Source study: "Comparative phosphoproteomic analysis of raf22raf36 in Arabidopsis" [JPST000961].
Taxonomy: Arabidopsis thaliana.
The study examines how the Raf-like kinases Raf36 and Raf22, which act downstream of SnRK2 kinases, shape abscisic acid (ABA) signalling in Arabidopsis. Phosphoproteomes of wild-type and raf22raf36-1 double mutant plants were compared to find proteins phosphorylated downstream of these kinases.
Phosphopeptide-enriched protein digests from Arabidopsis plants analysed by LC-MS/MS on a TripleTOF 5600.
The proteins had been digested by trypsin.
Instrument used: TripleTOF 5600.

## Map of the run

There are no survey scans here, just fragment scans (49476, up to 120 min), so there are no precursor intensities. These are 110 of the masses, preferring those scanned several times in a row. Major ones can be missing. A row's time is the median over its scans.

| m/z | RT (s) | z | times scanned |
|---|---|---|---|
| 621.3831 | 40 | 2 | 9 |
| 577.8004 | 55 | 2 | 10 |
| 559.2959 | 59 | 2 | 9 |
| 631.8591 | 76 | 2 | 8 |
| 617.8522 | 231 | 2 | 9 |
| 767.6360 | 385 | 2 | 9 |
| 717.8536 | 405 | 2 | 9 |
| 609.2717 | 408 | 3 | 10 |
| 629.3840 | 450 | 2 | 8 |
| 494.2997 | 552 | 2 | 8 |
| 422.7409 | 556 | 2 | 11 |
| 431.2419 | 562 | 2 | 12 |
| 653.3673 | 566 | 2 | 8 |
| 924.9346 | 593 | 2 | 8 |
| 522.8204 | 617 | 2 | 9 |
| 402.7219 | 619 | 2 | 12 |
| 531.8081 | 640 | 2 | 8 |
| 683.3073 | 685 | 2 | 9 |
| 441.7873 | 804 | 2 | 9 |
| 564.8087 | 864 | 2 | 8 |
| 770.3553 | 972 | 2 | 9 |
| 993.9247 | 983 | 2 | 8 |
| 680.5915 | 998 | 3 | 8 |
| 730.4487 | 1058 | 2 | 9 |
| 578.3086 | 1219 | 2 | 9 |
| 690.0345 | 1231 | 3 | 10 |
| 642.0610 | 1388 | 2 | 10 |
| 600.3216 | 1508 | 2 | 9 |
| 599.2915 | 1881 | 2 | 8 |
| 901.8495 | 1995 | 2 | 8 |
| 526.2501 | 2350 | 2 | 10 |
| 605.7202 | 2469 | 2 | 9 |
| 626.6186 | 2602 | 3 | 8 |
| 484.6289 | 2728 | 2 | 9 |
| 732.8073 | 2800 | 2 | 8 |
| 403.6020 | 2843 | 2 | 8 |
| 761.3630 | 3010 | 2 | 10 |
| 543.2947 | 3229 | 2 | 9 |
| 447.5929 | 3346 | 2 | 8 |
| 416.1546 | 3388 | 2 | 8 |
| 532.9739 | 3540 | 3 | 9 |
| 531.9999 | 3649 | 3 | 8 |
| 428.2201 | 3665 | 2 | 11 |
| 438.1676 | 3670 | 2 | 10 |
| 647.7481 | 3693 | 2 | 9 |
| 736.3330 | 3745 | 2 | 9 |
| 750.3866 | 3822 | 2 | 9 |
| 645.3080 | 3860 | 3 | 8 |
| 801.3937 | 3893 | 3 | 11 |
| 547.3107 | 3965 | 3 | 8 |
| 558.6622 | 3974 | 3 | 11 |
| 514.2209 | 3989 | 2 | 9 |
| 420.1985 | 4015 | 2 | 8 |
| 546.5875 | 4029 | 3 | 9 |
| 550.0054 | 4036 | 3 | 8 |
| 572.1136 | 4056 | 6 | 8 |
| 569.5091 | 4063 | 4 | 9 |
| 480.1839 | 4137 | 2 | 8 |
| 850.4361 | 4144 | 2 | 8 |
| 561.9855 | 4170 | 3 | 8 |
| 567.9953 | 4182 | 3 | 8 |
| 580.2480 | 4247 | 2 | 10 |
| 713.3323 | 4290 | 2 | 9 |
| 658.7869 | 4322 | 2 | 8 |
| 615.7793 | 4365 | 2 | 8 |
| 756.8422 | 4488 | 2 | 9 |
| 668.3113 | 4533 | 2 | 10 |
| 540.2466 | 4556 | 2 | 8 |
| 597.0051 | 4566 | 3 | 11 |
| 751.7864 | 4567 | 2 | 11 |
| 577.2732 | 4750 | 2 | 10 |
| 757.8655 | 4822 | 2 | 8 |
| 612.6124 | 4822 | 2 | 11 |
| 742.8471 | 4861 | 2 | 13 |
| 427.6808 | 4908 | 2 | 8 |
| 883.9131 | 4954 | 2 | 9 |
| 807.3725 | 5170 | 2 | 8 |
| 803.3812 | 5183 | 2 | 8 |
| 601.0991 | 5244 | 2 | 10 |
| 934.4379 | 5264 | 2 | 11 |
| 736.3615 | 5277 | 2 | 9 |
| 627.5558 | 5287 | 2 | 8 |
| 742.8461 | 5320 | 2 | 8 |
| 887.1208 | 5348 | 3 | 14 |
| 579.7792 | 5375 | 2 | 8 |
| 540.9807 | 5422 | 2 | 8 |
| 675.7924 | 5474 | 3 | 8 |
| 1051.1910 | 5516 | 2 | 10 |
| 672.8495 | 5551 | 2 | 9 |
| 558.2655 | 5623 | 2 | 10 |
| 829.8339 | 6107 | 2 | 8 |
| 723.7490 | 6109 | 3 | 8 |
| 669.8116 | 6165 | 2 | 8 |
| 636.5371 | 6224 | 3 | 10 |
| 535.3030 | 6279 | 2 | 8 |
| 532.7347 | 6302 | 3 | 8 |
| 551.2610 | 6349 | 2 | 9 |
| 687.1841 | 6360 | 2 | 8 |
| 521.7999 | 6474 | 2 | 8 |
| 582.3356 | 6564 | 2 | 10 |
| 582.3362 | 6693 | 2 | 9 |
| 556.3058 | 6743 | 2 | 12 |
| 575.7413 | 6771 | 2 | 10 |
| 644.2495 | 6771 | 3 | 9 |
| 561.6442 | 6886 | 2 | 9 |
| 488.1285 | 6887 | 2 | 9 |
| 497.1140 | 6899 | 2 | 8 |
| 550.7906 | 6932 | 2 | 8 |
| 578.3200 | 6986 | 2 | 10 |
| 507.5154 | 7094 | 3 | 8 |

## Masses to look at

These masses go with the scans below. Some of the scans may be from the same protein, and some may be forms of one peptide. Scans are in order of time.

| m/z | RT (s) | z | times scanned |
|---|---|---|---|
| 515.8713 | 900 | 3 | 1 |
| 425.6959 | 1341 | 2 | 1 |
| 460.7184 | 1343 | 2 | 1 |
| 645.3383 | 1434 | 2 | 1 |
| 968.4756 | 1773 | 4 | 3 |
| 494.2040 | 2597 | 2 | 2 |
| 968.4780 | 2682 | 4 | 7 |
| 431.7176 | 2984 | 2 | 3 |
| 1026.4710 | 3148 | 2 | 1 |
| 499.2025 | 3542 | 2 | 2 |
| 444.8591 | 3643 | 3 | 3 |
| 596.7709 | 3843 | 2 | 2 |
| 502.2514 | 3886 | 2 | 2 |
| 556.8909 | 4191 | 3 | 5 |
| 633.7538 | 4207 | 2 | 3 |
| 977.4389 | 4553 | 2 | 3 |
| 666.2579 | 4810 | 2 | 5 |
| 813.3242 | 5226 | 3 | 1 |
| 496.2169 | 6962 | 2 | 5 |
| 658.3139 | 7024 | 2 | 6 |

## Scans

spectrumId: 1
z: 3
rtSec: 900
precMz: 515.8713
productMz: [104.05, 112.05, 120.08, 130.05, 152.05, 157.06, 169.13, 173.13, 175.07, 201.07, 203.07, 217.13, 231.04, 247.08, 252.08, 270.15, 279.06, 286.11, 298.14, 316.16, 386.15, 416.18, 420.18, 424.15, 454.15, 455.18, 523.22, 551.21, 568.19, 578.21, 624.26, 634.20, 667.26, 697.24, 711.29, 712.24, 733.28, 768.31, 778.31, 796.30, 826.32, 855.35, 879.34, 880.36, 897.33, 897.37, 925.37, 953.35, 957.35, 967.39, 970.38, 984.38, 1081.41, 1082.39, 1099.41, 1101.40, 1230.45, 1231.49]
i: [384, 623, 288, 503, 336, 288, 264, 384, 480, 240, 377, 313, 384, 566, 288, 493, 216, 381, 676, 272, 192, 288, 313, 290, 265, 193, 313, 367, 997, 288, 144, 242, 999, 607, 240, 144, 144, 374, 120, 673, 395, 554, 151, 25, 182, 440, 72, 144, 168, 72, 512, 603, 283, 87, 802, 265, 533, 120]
What each peak is:
- 104.05: immonium M
- 175.07: a2
- 203.07: b2
- 298.14: b3-H2O
- 316.16: b3
- 697.24: y3
- 796.30: y4
- 879.34: y5-H2O
- 984.38: y6
- 1081.41: y7-H2O
- 1082.39: y7-NH3
- 1099.41: y7
- 1230.45: y8
Top hit: DSIMDSTVNC(gsh)R
Certainty: strong, 85%
Protein: Aminomethyltransferase, mitochondrial (GDCST, O65396)

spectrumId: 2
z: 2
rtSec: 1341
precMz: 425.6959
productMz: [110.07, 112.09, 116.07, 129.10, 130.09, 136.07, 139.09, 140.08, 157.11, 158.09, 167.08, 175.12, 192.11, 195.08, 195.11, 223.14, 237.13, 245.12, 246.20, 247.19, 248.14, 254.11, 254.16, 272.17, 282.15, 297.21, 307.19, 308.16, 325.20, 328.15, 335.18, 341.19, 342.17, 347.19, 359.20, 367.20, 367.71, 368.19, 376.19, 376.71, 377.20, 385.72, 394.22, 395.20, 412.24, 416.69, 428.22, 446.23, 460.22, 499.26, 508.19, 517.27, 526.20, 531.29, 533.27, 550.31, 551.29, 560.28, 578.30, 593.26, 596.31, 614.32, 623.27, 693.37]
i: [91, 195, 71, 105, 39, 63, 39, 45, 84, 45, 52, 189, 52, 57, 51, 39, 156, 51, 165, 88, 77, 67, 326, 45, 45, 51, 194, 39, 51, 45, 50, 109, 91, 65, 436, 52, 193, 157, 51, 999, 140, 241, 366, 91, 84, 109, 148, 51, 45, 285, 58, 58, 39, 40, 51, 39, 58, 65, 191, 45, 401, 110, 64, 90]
What each peak is:
- 112.09: immonium R-NH3
- 157.11: y1-H2O
- 175.12: y1
- 237.13: b2-NH3
- 245.12: y2-NH3
- 254.16: b2
- 297.21: a3
- 307.19: b3-H2O
- 325.20: b3
- 341.19: y3-H2O
- 342.17: y3-NH3
- 359.20: y3
- 376.71: precursor-H3PO4²⁺
- 394.22: b4-H3PO4
- 428.22: y4-H3PO4
- 499.26: y5-H3PO4
- 508.19: y4-H2O
- 526.20: y4
- 596.31: y6-H3PO4
Top hit: RPAS(ph)PSR
Certainty: strong, 90%
Protein: Serine/arginine-rich splicing factor SR45 (SR45, Q9SEE9) (or a close relative)

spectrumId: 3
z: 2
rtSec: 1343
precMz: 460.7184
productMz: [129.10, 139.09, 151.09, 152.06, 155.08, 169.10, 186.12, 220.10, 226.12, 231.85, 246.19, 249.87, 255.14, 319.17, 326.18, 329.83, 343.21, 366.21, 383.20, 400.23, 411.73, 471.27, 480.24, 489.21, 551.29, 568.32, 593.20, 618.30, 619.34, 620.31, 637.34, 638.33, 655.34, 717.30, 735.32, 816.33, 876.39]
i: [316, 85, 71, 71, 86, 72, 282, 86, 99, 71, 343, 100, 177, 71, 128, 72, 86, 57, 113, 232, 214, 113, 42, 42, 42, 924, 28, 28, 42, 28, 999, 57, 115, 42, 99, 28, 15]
What each peak is:
- 155.08: int. GP
- 169.10: b2-NH3
- 186.12: b2
- 255.14: b3-H3PO4
- 319.17: y7-H3PO4²⁺
- 326.18: y3-NH3
- 343.21: y3
- 383.20: y4-NH3
- 400.23: y4
- 411.73: precursor-H3PO4²⁺
- 471.27: y5
- 551.29: y6-NH3
- 568.32: y6
- 637.34: y7-H3PO4
- 717.30: y7-H2O
- 735.32: y7
Top hit: GKS(ph)PAGPAR
Certainty: very strong, 99%
Protein: Serine/arginine-rich splicing factor SR45 (SR45, Q9SEE9)

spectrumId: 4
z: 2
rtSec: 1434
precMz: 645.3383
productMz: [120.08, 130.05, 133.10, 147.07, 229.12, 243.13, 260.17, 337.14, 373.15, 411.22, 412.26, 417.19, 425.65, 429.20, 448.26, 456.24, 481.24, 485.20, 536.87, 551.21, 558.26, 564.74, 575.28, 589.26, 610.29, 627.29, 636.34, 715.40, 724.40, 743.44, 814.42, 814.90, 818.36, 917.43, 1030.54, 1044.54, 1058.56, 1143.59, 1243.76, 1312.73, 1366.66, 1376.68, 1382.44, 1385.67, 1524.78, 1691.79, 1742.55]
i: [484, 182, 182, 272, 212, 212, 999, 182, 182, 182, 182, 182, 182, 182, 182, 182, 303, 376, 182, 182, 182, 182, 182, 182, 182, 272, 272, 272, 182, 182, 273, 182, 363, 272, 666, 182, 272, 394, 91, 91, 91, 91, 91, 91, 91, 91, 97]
What each peak is:
- 130.05: y1-NH3
- 147.07: y1
- 243.13: y2-NH3
- 260.17: y2
- 575.28: b6
- 636.34: precursor-H2O²⁺
- 715.40: y7
- 818.36: b9
- 917.43: b10
- 1030.54: b11
- 1143.59: b12
Top hit: AEGGFLGADVILQ
Certainty: weak, 55%
Protein: Aminomethyltransferase, mitochondrial (GDCST, O65396), if the peptide is right

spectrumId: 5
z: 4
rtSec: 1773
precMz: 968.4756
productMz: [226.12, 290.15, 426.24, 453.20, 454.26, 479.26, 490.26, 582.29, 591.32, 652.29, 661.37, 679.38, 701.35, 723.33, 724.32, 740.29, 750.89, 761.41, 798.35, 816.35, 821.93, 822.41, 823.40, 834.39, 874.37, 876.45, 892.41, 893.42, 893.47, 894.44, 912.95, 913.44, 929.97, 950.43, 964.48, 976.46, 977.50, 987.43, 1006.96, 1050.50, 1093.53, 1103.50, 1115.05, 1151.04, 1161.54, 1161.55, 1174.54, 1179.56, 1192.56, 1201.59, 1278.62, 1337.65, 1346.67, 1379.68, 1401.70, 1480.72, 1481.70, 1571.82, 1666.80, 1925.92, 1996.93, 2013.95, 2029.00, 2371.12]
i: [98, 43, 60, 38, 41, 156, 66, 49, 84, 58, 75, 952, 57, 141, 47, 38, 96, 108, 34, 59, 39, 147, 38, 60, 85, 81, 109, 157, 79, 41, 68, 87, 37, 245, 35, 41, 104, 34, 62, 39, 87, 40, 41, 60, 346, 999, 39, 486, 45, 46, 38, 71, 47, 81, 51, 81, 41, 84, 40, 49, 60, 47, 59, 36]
What each peak is:
- 290.15: y2
- 661.37: y5-H2O
- 679.38: y5
- 701.35: y13²⁺
- 750.89: y14²⁺
- 929.97: y17²⁺
- 964.48: y18-H3PO4²⁺
- 1201.59: y11
- 1401.70: y13
- 2371.12: b21
Top hit: MS(ph)VGLKVSAFLHPTLALS(ph)SRDVSLSSSSSSLYLDR
Certainty: very weak, 30%
Next best: MSVGLKVS(ph)AFLHPTLALS(ph)SRDVSLSSSSSSLYLDR, very weak, 15%
Same sequence; the site is what is uncertain.
Protein: Glutathione S-transferase L2, chloroplastic (GSTL2, Q9M2W2), if the peptide is right

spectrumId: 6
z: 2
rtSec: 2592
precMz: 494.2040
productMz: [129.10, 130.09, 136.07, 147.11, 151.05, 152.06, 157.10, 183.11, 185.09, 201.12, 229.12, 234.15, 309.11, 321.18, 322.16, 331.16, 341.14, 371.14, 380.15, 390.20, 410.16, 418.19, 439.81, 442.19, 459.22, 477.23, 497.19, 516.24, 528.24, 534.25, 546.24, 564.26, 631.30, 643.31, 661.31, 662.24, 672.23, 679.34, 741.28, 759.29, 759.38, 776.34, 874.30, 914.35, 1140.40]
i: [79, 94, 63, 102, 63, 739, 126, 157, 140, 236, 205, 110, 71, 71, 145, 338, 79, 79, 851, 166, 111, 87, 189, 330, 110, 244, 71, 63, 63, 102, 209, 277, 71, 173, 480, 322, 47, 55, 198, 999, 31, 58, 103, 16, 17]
What each peak is:
- 130.09: y1-NH3
- 147.11: y1
- 201.12: a2
- 229.12: b2
- 234.15: y2
- 321.18: y3
- 331.16: y7-H3PO4²⁺
- 371.14: y7-H2O²⁺
- 380.15: y7²⁺
- 390.20: y4-H3PO4
- 477.23: y5-H3PO4
- 564.26: y6-H3PO4
- 661.31: y7-H3PO4
- 662.24: y6
- 741.28: y7-H2O
- 759.29: y7
- 776.34: y8-H3PO4
- 874.30: y8
Top hit: LDPSSS(ph)SSK
Certainty: moderate, 75%
Next best: LDPSS(ph)SSSK, very weak, 10%; LDPSSSS(ph)SK, very weak, 10%
Same sequence; the site is what is uncertain.
Protein: Serine/threonine-protein kinase 1 (SIK1, O24527)

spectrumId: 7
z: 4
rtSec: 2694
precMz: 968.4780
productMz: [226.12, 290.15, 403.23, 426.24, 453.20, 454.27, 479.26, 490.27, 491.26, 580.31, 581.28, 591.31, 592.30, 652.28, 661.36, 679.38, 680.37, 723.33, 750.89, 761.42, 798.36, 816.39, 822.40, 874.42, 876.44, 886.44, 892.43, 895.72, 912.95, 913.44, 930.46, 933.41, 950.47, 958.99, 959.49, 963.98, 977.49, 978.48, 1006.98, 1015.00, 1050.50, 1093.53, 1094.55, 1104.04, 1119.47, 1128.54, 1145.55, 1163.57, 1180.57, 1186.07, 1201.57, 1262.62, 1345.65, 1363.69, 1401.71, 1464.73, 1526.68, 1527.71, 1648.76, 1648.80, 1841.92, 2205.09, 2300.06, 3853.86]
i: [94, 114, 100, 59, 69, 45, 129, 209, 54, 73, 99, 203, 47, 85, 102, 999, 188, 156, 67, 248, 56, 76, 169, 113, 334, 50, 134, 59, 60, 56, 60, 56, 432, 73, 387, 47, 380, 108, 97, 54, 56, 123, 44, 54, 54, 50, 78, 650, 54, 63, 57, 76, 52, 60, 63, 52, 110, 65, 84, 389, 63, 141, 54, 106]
What each peak is:
- 290.15: y2
- 403.23: y3
- 591.31: y16³⁺
- 661.36: y5-H2O
- 679.38: y5
- 750.89: y14²⁺
- 886.44: y16²⁺
- 963.98: precursor-H2O⁴⁺
- 1050.50: b19²⁺
- 1128.54: b20²⁺
- 1186.07: b21²⁺
- 1201.57: y11
Top hit: MS(ph)VGLKVSAFLHPTLALSS(ph)RDVSLSSSSSSLYLDR
Certainty: very weak, 10%
Next best: MS(ph)VGLKVS(ph)AFLHPTLALSSRDVSLSSSSSSLYLDR, very weak, 10%; MS(ph)VGLKVSAFLHPTLALS(ph)SRDVSLSSSSSSLYLDR, very weak, 10%; MSVGLKVS(ph)AFLHPTLALSS(ph)RDVSLSSSSSSLYLDR, very weak, 5%
Same sequence; the site is what is uncertain.
Protein: Glutathione S-transferase L2, chloroplastic (GSTL2, Q9M2W2), if the peptide is right

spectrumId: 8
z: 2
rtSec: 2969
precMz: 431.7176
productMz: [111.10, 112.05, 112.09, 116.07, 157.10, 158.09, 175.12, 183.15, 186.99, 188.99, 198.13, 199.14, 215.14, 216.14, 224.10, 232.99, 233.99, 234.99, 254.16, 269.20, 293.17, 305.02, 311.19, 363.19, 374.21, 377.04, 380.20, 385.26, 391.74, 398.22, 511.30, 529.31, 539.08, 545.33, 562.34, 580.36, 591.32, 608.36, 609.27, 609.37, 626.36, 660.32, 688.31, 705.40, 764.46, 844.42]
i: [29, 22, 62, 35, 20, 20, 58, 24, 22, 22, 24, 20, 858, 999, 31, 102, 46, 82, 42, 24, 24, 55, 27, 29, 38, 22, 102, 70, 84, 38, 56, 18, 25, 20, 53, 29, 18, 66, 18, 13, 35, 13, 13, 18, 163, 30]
What each peak is:
- 158.09: y1-NH3
- 175.12: y1
- 254.16: b2
- 293.17: b3-H2O
- 311.19: b3
- 380.20: b4-H3PO4
- 385.26: y3
- 511.30: y5-H3PO4
- 608.36: y6-H3PO4
- 609.27: y5
- 660.32: a6
- 688.31: b6
Top hit: RPGS(ph)PIR
Certainty: strong, 90%
Protein: Serine/arginine-rich splicing factor SR45 (SR45, Q9SEE9)

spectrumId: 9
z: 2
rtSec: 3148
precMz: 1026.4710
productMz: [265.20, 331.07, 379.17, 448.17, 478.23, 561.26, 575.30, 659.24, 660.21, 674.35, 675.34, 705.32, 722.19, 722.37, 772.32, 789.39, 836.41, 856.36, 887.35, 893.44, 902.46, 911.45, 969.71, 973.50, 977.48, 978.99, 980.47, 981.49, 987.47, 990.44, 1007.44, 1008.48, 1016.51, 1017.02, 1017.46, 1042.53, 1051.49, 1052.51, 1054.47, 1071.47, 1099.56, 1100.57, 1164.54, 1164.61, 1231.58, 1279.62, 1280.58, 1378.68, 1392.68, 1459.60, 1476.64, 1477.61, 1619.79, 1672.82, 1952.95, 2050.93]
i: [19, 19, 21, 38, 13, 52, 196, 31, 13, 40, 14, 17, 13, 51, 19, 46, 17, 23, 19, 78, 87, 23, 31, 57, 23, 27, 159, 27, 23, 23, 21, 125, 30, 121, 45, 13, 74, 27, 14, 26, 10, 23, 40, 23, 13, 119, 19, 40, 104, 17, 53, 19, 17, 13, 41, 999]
What each peak is:
- 331.07: b2
- 379.17: y3
- 561.26: b5-H3PO4
- 575.30: y5
- 659.24: b5
- 674.35: b6-H3PO4
- 722.37: y6
- 772.32: b6
- 836.41: y7
- 887.35: b7
- 893.44: y8
- 902.46: b8-H3PO4
- 973.50: b9-H3PO4
- 980.47: y9
- 1017.46: precursor-NH3²⁺
- 1051.49: y10
- 1054.47: b9-NH3
- 1071.47: b9
- 1231.58: b12-H3PO4
- 1279.62: y12
- 1378.68: b13-H3PO4
- 1392.68: y13
- 1459.60: b13-NH3
- 1476.64: b13
- 2050.93: precursor
Top hit: S(ph)YTNLLDLASGNFPVM(ox)GR via the M+1 peak
Certainty: strong, 95%
Protein: Probable alpha,alpha-trehalose-phosphate synthase [UDP-forming] 7 (TPS7, Q9LMI0)

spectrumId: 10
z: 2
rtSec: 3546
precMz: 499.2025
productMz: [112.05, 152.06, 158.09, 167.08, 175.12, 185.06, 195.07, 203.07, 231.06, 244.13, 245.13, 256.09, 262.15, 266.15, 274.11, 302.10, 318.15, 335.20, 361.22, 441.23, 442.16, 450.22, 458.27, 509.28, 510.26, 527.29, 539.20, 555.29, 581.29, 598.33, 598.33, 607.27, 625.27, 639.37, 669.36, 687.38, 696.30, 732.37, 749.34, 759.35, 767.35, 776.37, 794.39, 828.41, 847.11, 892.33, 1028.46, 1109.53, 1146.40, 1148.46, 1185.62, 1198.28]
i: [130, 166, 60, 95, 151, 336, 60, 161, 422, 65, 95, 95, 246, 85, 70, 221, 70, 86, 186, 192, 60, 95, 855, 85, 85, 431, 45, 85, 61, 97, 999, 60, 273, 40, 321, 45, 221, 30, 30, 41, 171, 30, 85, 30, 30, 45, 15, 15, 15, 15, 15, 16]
What each peak is:
- 158.09: y1-NH3
- 175.12: y1
- 203.07: a2
- 231.06: b2
- 245.13: y2-NH3
- 262.15: y2
- 274.11: a3
- 302.10: b3
- 361.22: y3
- 442.16: b5-H3PO4
- 450.22: precursor-H3PO4²⁺
- 458.27: y4
- 527.29: y5-H3PO4
- 539.20: b6-H3PO4
- 598.33: y6-H3PO4
- 607.27: y5-H2O
- 625.27: y5
- 669.36: y7-H3PO4
- 696.30: y6
- 749.34: y7-H2O
- 767.35: y7
Top hit: DDAAS(ph)PVSR
Certainty: very strong, 99%
Protein: 65-kDa microtubule-associated protein 2 (MAP65-2, Q8LEG3)

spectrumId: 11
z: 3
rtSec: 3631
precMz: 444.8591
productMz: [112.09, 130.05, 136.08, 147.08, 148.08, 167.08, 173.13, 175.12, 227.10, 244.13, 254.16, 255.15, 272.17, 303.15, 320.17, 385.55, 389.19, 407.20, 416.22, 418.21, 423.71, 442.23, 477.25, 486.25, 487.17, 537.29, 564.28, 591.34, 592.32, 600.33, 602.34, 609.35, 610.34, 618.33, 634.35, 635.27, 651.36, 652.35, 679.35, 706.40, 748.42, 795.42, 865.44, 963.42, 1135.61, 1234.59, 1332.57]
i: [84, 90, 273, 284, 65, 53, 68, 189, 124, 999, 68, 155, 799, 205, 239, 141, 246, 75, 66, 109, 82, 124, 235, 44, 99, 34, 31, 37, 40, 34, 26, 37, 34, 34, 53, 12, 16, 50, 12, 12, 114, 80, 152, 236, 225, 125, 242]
What each peak is:
- 112.09: immonium R-NH3
- 136.08: immonium Y
- 175.12: y1
- 255.15: y2-NH3
- 272.17: y2
- 303.15: b2-NH3
- 320.17: b2
- 389.19: b3-H3PO4
- 423.71: y7²⁺
- 486.25: b4-H3PO4
- 487.17: b3
- 635.27: y5-NH3
- 748.42: y7-H3PO4
- 963.42: b8-H3PO4
- 1332.57: precursor
Top hit: YRS(ph)PPRGS(ph)PR
Certainty: very strong, 99%
Protein: Serine/arginine-rich splicing factor SR45 (SR45, Q9SEE9)

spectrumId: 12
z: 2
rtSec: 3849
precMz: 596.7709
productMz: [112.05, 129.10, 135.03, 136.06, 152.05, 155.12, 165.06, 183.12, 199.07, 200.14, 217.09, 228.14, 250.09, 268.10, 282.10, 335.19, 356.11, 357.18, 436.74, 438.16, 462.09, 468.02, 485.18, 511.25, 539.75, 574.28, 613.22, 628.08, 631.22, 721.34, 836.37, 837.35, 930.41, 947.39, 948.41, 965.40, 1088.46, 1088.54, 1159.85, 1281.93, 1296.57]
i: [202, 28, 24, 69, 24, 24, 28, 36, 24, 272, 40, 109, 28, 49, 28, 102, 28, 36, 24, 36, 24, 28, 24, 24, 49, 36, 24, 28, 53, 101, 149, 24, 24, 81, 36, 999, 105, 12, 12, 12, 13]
What each peak is:
- 129.10: y1-H2O
- 200.14: a2
- 228.14: b2
- 335.19: y3
- 357.18: b3
- 539.75: y9²⁺
- 574.28: y5-H2O
- 721.34: y6
- 836.37: y7
- 947.39: y8-H2O
- 965.40: y8
Top hit: NIEDEQETSK
Certainty: very strong, 99%
Protein: NAD(P)H-quinone oxidoreductase subunit S, chloroplastic (ndhS, Q9T0A4)

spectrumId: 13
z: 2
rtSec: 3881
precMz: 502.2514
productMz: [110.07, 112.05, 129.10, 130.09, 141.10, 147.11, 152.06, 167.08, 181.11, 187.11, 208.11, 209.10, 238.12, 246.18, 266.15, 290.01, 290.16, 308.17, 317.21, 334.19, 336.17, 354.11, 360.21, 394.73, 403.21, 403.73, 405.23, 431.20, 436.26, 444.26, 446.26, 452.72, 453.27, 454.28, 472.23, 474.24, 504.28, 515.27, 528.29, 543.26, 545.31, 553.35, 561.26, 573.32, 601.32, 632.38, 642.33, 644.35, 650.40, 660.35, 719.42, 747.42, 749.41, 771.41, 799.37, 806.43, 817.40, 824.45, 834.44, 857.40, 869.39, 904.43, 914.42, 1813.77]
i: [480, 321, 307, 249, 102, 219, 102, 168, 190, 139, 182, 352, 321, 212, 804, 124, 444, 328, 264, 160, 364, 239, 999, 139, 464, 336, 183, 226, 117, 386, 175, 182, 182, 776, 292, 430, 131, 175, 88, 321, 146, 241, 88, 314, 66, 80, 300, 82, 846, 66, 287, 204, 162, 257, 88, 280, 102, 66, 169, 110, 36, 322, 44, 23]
What each peak is:
- 110.07: immonium H
- 129.10: y1-H2O
- 130.09: y1-NH3
- 147.11: y1
- 187.11: b2
- 246.18: y2
- 308.17: int. VHA
- 317.21: y3
- 334.19: int. PVH
- 354.11: b3
- 360.21: y7-H3PO4²⁺
- 403.73: y8-H3PO4²⁺
- 452.72: y8²⁺
- 453.27: precursor-H3PO4²⁺
- 454.28: y4
- 553.35: y5
- 650.40: y6
- 660.35: b7-H3PO4
- 719.42: y7-H3PO4
- 817.40: y7
- 857.40: b8
- 904.43: y8
Top hit: VSS(ph)PVHAVK
Certainty: very strong, 99%
Protein: Uncharacterized protein (C24_LOCUS15019, A0A5S9XIU0)

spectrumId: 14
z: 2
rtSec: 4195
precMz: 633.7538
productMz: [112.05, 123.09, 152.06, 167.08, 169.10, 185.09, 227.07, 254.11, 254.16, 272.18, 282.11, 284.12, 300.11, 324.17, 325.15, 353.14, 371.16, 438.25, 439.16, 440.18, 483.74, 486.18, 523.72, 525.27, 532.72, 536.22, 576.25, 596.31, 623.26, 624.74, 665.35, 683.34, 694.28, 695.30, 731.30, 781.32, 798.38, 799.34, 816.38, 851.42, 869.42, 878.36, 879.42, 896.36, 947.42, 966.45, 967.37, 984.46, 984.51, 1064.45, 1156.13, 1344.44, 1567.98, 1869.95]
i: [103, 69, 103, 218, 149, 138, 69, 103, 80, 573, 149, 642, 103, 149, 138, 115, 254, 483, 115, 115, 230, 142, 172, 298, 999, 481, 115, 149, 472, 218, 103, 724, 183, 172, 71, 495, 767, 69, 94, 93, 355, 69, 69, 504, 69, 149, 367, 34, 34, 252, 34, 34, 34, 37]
What each peak is:
- 185.09: int. SP
- 254.16: y2-H2O
- 272.18: y2
- 282.11: b3-H2O
- 284.12: int. PAD
- 300.11: b3
- 353.14: b4-H2O
- 371.16: b4
- 438.25: y4-H3PO4
- 439.16: y3
- 483.74: y10-H3PO4²⁺
- 486.18: b5
- 523.72: y10-H2O²⁺
- 525.27: y5-H3PO4
- 532.72: y10²⁺
- 536.22: y4
- 576.25: y11²⁺
- 596.31: y6-H3PO4
- 623.26: y5
- 624.74: precursor-H2O²⁺
- 683.34: y7-H3PO4
- 694.28: y6
- 781.32: y7
- 798.38: y8-H3PO4
- 869.42: y9-H3PO4
- 896.36: y8
- 966.45: y10-H3PO4
- 967.37: y9
- 1064.45: y10
Top hit: DSPADSASPS(ph)PR
Certainty: very strong, 99%
Protein: Guanylate-binding family protein (GBPL3, F4KG14)

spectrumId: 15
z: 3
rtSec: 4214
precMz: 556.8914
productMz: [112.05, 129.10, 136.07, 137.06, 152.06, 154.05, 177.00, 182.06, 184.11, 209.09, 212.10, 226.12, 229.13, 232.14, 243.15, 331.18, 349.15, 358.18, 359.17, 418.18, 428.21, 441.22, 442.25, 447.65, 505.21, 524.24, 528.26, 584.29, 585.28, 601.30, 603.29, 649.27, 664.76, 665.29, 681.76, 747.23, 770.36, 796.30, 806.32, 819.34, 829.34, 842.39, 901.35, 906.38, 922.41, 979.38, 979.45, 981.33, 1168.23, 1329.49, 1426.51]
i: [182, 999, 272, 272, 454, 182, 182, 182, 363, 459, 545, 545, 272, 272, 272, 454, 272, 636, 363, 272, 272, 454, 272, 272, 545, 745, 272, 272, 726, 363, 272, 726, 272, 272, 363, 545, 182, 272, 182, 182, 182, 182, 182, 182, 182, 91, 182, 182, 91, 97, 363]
What each peak is:
- 226.12: b2-NH3
- 232.14: y2
- 243.15: b2
- 358.18: y4-H3PO4
- 447.65: y8²⁺
- 505.21: y5-H3PO4
- 524.24: precursor-H3PO4³⁺
- 584.29: b6-NH3
- 601.30: b6
- 649.27: y7-H3PO4
- 664.76: y14-H3PO4²⁺
- 796.30: y8-H3PO4
- 922.41: b9
- 979.45: b10
- 981.33: y9
- 1329.49: y13
- 1426.51: y14
Top hit: NKPGGFSSM(ox)GSM(ox)GS(ph)GR
Certainty: strong, 95%
Protein: Coatomer subunit delta (At5g05010, Q93Y22)

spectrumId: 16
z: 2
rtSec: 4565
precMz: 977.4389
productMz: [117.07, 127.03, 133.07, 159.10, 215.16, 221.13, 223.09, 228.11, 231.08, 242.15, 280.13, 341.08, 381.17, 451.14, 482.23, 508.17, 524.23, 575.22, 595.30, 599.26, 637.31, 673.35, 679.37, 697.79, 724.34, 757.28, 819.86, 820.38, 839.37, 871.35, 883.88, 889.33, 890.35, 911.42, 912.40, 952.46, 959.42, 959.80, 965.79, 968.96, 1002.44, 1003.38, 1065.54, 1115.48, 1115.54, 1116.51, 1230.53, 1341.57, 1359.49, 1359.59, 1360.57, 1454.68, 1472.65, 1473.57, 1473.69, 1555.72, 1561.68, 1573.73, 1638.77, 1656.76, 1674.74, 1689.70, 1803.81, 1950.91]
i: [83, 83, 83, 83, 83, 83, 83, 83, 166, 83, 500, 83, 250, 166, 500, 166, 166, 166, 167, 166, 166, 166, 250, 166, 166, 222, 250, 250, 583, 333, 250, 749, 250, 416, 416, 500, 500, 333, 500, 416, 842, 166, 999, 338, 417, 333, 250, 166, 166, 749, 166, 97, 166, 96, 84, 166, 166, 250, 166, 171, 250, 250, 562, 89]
What each peak is:
- 280.13: y2
- 381.17: y3
- 482.23: y4
- 595.30: y5
- 724.34: y6
- 839.37: y7
- 871.35: b9-H2O
- 889.33: b9
- 952.46: y8
- 1002.44: b10
- 1065.54: y9
- 1230.53: b12
- 1341.57: b13-H2O
- 1359.59: b13
- 1454.68: b14-H2O
- 1472.65: b14
- 1555.72: b15-H2O
- 1573.73: b15
- 1656.76: b16-H2O
- 1674.74: b16
- 1803.81: b17-H2O
Top hit: DSGDGTEQVLLDELTTFN
Certainty: strong, 90%
Protein: Glutathione S-transferase DHAR3, chloroplastic (DHAR3, Q8LE52)

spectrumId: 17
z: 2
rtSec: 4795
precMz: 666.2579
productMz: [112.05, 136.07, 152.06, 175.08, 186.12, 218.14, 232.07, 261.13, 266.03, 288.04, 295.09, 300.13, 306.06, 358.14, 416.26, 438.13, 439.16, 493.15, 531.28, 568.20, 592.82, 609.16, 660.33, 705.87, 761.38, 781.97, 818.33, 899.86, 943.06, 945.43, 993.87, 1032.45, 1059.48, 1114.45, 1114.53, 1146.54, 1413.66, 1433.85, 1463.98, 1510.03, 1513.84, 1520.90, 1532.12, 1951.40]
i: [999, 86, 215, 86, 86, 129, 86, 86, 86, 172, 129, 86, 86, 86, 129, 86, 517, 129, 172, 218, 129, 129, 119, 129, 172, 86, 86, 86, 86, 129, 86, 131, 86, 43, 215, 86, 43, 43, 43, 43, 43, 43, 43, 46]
What each peak is:
- 358.14: b4-H3PO4
- 416.26: y3
- 531.28: y4
- 660.33: y5
- 761.38: y6
- 945.43: y8-H3PO4
- 1059.48: y9-H3PO4
Top hit: SSNS(ph)DTEDLQR
Certainty: strong, 95%
Protein: Uncharacterized protein (C24_LOCUS15019, A0A5S9XIU0)

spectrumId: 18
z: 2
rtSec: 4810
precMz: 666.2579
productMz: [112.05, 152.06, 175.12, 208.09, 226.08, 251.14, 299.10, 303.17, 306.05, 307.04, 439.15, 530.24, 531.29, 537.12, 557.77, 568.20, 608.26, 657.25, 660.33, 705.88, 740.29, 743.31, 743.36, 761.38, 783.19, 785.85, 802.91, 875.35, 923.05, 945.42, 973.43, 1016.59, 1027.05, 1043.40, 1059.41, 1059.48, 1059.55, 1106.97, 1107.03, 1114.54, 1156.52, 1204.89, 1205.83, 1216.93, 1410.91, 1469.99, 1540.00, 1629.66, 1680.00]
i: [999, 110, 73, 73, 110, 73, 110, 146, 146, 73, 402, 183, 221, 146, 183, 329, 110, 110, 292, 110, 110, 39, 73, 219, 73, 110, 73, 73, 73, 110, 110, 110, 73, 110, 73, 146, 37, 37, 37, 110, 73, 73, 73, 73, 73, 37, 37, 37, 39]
Same precursor as scan 17 and at about the same time. Recurring here: scan 17's y4, y5 and y6.
What each peak is:
- 530.24: y9-H3PO4²⁺
- 531.29: y4
- 657.25: precursor-H2O²⁺
- 660.33: y5
- 761.38: y6
- 945.42: y8-H3PO4
- 1043.40: y8
- 1059.41: b10-H3PO4
Top hit: SSNS(ph)DTEDLQR
Certainty: very strong, 99%
Protein: Uncharacterized protein (C24_LOCUS15019, A0A5S9XIU0)

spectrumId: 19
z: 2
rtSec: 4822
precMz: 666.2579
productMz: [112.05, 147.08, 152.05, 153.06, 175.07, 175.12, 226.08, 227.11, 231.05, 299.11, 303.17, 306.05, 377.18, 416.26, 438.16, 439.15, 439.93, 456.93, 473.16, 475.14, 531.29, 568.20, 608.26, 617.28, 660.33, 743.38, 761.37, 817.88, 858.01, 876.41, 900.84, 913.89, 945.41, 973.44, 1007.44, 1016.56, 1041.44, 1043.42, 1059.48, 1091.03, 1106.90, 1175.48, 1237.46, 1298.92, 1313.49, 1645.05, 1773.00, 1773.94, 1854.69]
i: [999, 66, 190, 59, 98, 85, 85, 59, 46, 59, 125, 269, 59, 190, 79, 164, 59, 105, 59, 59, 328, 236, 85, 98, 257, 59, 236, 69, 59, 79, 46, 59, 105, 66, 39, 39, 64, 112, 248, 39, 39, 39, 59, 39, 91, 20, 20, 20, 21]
The same precursor as scan 17 and at about the same time. The peaks in common include scan 17's y3, y4, y5 and y6.
What each peak is:
- 175.07: b2
- 175.12: y1
- 303.17: y2
- 416.26: y3
- 473.16: b5-H3PO4
- 531.29: y4
- 617.28: precursor-H3PO4²⁺
- 660.33: y5
- 743.38: y6-H2O
- 761.37: y6
- 876.41: y7
- 1043.42: y8
- 1059.48: y9-H3PO4
Top hit: SSNS(ph)DTEDLQR
Certainty: very strong, 99%
Protein: Uncharacterized protein (C24_LOCUS15019, A0A5S9XIU0)

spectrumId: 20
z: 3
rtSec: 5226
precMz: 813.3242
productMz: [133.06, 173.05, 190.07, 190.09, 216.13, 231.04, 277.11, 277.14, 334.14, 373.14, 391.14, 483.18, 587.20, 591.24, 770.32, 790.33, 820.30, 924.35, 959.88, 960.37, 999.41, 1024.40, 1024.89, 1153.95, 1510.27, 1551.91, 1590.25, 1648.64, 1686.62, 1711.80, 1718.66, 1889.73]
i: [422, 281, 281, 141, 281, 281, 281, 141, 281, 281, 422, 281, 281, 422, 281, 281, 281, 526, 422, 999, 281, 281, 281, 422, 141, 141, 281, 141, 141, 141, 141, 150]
What each peak is:
- 133.06: y1
- 173.05: y2-NH3
- 277.11: y3
- 373.14: y5-H2O
- 591.24: y7
- 790.33: y9
- 924.35: b17²⁺
- 959.88: b18²⁺
- 1024.40: b19²⁺
- 1648.64: b15
Top hit: KSPC(gsh)APSEGGEDGGAAQAEGGSGN
Certainty: very weak, 30%
Protein: AT5G64130 protein (MHJ24.11, A8MS32), if the peptide is right

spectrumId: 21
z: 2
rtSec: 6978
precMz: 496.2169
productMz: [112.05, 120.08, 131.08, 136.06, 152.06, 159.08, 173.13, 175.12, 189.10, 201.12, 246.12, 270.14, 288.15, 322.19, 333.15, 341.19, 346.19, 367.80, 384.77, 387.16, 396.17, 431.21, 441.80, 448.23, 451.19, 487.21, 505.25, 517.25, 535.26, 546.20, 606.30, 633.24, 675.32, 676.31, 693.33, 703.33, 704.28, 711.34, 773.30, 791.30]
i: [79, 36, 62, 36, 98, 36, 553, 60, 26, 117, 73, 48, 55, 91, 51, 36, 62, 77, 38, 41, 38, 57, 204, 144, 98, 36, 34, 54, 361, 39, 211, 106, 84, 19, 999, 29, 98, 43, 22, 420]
What each peak is:
- 120.08: immonium F
- 131.08: int. SA-CO
- 159.08: int. SA
- 173.13: a2
- 175.12: y1
- 201.12: b2
- 270.14: b3-H2O
- 288.15: b3
- 322.19: y2
- 341.19: b4-H2O
- 387.16: y7-H2O²⁺
- 448.23: y4-H3PO4
- 487.21: precursor-H2O²⁺
- 535.26: y5-H3PO4
- 546.20: y4
- 606.30: y6-H3PO4
- 633.24: y5
- 693.33: y7-H3PO4
- 704.28: y6
- 773.30: y7-H2O
- 791.30: y7
Top hit: SLSASGS(ph)FR
Certainty: very strong, 98%
Protein: 6-phosphofructo-2-kinase/fructose-2,6-bisphosphatase (FKFBP, Q9MB58)

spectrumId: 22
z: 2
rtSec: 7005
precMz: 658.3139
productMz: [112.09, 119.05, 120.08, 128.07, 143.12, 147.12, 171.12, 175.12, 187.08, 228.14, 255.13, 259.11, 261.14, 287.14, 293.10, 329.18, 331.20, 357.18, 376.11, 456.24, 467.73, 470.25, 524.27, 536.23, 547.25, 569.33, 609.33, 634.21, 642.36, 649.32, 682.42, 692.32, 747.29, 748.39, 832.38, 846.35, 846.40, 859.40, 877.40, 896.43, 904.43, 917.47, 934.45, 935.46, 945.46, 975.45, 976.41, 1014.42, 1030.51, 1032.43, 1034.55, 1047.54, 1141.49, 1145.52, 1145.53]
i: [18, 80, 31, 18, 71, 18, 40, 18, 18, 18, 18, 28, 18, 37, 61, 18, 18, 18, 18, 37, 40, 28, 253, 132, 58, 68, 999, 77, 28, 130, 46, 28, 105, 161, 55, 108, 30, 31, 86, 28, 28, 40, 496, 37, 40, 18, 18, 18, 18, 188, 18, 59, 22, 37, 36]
What each peak is: -
Top hit: unidentified

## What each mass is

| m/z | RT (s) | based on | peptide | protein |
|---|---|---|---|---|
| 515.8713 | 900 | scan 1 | DSIMDSTVNC(gsh)R | GDCST |
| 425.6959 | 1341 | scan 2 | RPAS(ph)PSR | SR45 (or a close relative) |
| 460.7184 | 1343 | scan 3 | GKS(ph)PAGPAR | SR45 |
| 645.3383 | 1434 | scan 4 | AEGGFLGADVILQ (uncertain) | GDCST, if the peptide is right |
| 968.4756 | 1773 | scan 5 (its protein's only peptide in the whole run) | MS(ph)VGLKVSAFLHPTLALS(ph)SRDVSLSSSSSSLYLDR (only a guess) | GSTL2, if the peptide is right (rests on one peptide) |
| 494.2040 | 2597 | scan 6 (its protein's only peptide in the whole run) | LDPSSS(ph)SSK (site uncertain) | SIK1 (rests on one peptide) |
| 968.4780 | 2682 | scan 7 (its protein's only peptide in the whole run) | MS(ph)VGLKVSAFLHPTLALSS(ph)RDVSLSSSSSSLYLDR (only a guess) | GSTL2, if the peptide is right (rests on one peptide) |
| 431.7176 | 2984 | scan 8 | RPGS(ph)PIR | SR45 |
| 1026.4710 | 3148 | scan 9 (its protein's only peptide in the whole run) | S(ph)YTNLLDLASGNFPVM(ox)GR via the M+1 peak | TPS7 (rests on one peptide) |
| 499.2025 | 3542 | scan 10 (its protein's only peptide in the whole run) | DDAAS(ph)PVSR | MAP65-2 (rests on one peptide) |
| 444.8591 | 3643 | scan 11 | YRS(ph)PPRGS(ph)PR | SR45 |
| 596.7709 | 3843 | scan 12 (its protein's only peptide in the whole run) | NIEDEQETSK | ndhS (rests on one peptide) |
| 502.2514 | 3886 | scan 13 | VSS(ph)PVHAVK | Uncharacterized protein (A0A5S9XIU0) |
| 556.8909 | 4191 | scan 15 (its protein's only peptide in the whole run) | NKPGGFSSM(ox)GSM(ox)GS(ph)GR | At5g05010 (rests on one peptide) |
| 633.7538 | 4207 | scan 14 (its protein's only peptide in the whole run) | DSPADSASPS(ph)PR | GBPL3 (rests on one peptide) |
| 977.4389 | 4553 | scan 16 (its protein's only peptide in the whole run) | DSGDGTEQVLLDELTTFN | DHAR3 (rests on one peptide) |
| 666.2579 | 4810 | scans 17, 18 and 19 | SSNS(ph)DTEDLQR | Uncharacterized protein (A0A5S9XIU0) |
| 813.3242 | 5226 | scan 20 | KSPC(gsh)APSEGGEDGGAAQAEGGSGN (only a guess) | MHJ24.11, if the peptide is right |
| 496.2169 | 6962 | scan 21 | SLSASGS(ph)FR | FKFBP |
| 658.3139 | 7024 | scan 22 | unknown | - |

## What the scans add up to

- Scans 2, 3, 8 and 11: 4 peptides of Serine/arginine-rich splicing factor SR45 (SR45, Q9SEE9). These scans cover residues 65-73, 253-259, 269-275 and 287-296 of its 414 residues. 1 of the peptides could also come from a close relative.
- Scans 13, 17, 18 and 19: 2 peptides of Uncharacterized protein (C24_LOCUS15019, A0A5S9XIU0). These scans cover residues 652-660 and 867-877 of its 1614 residues.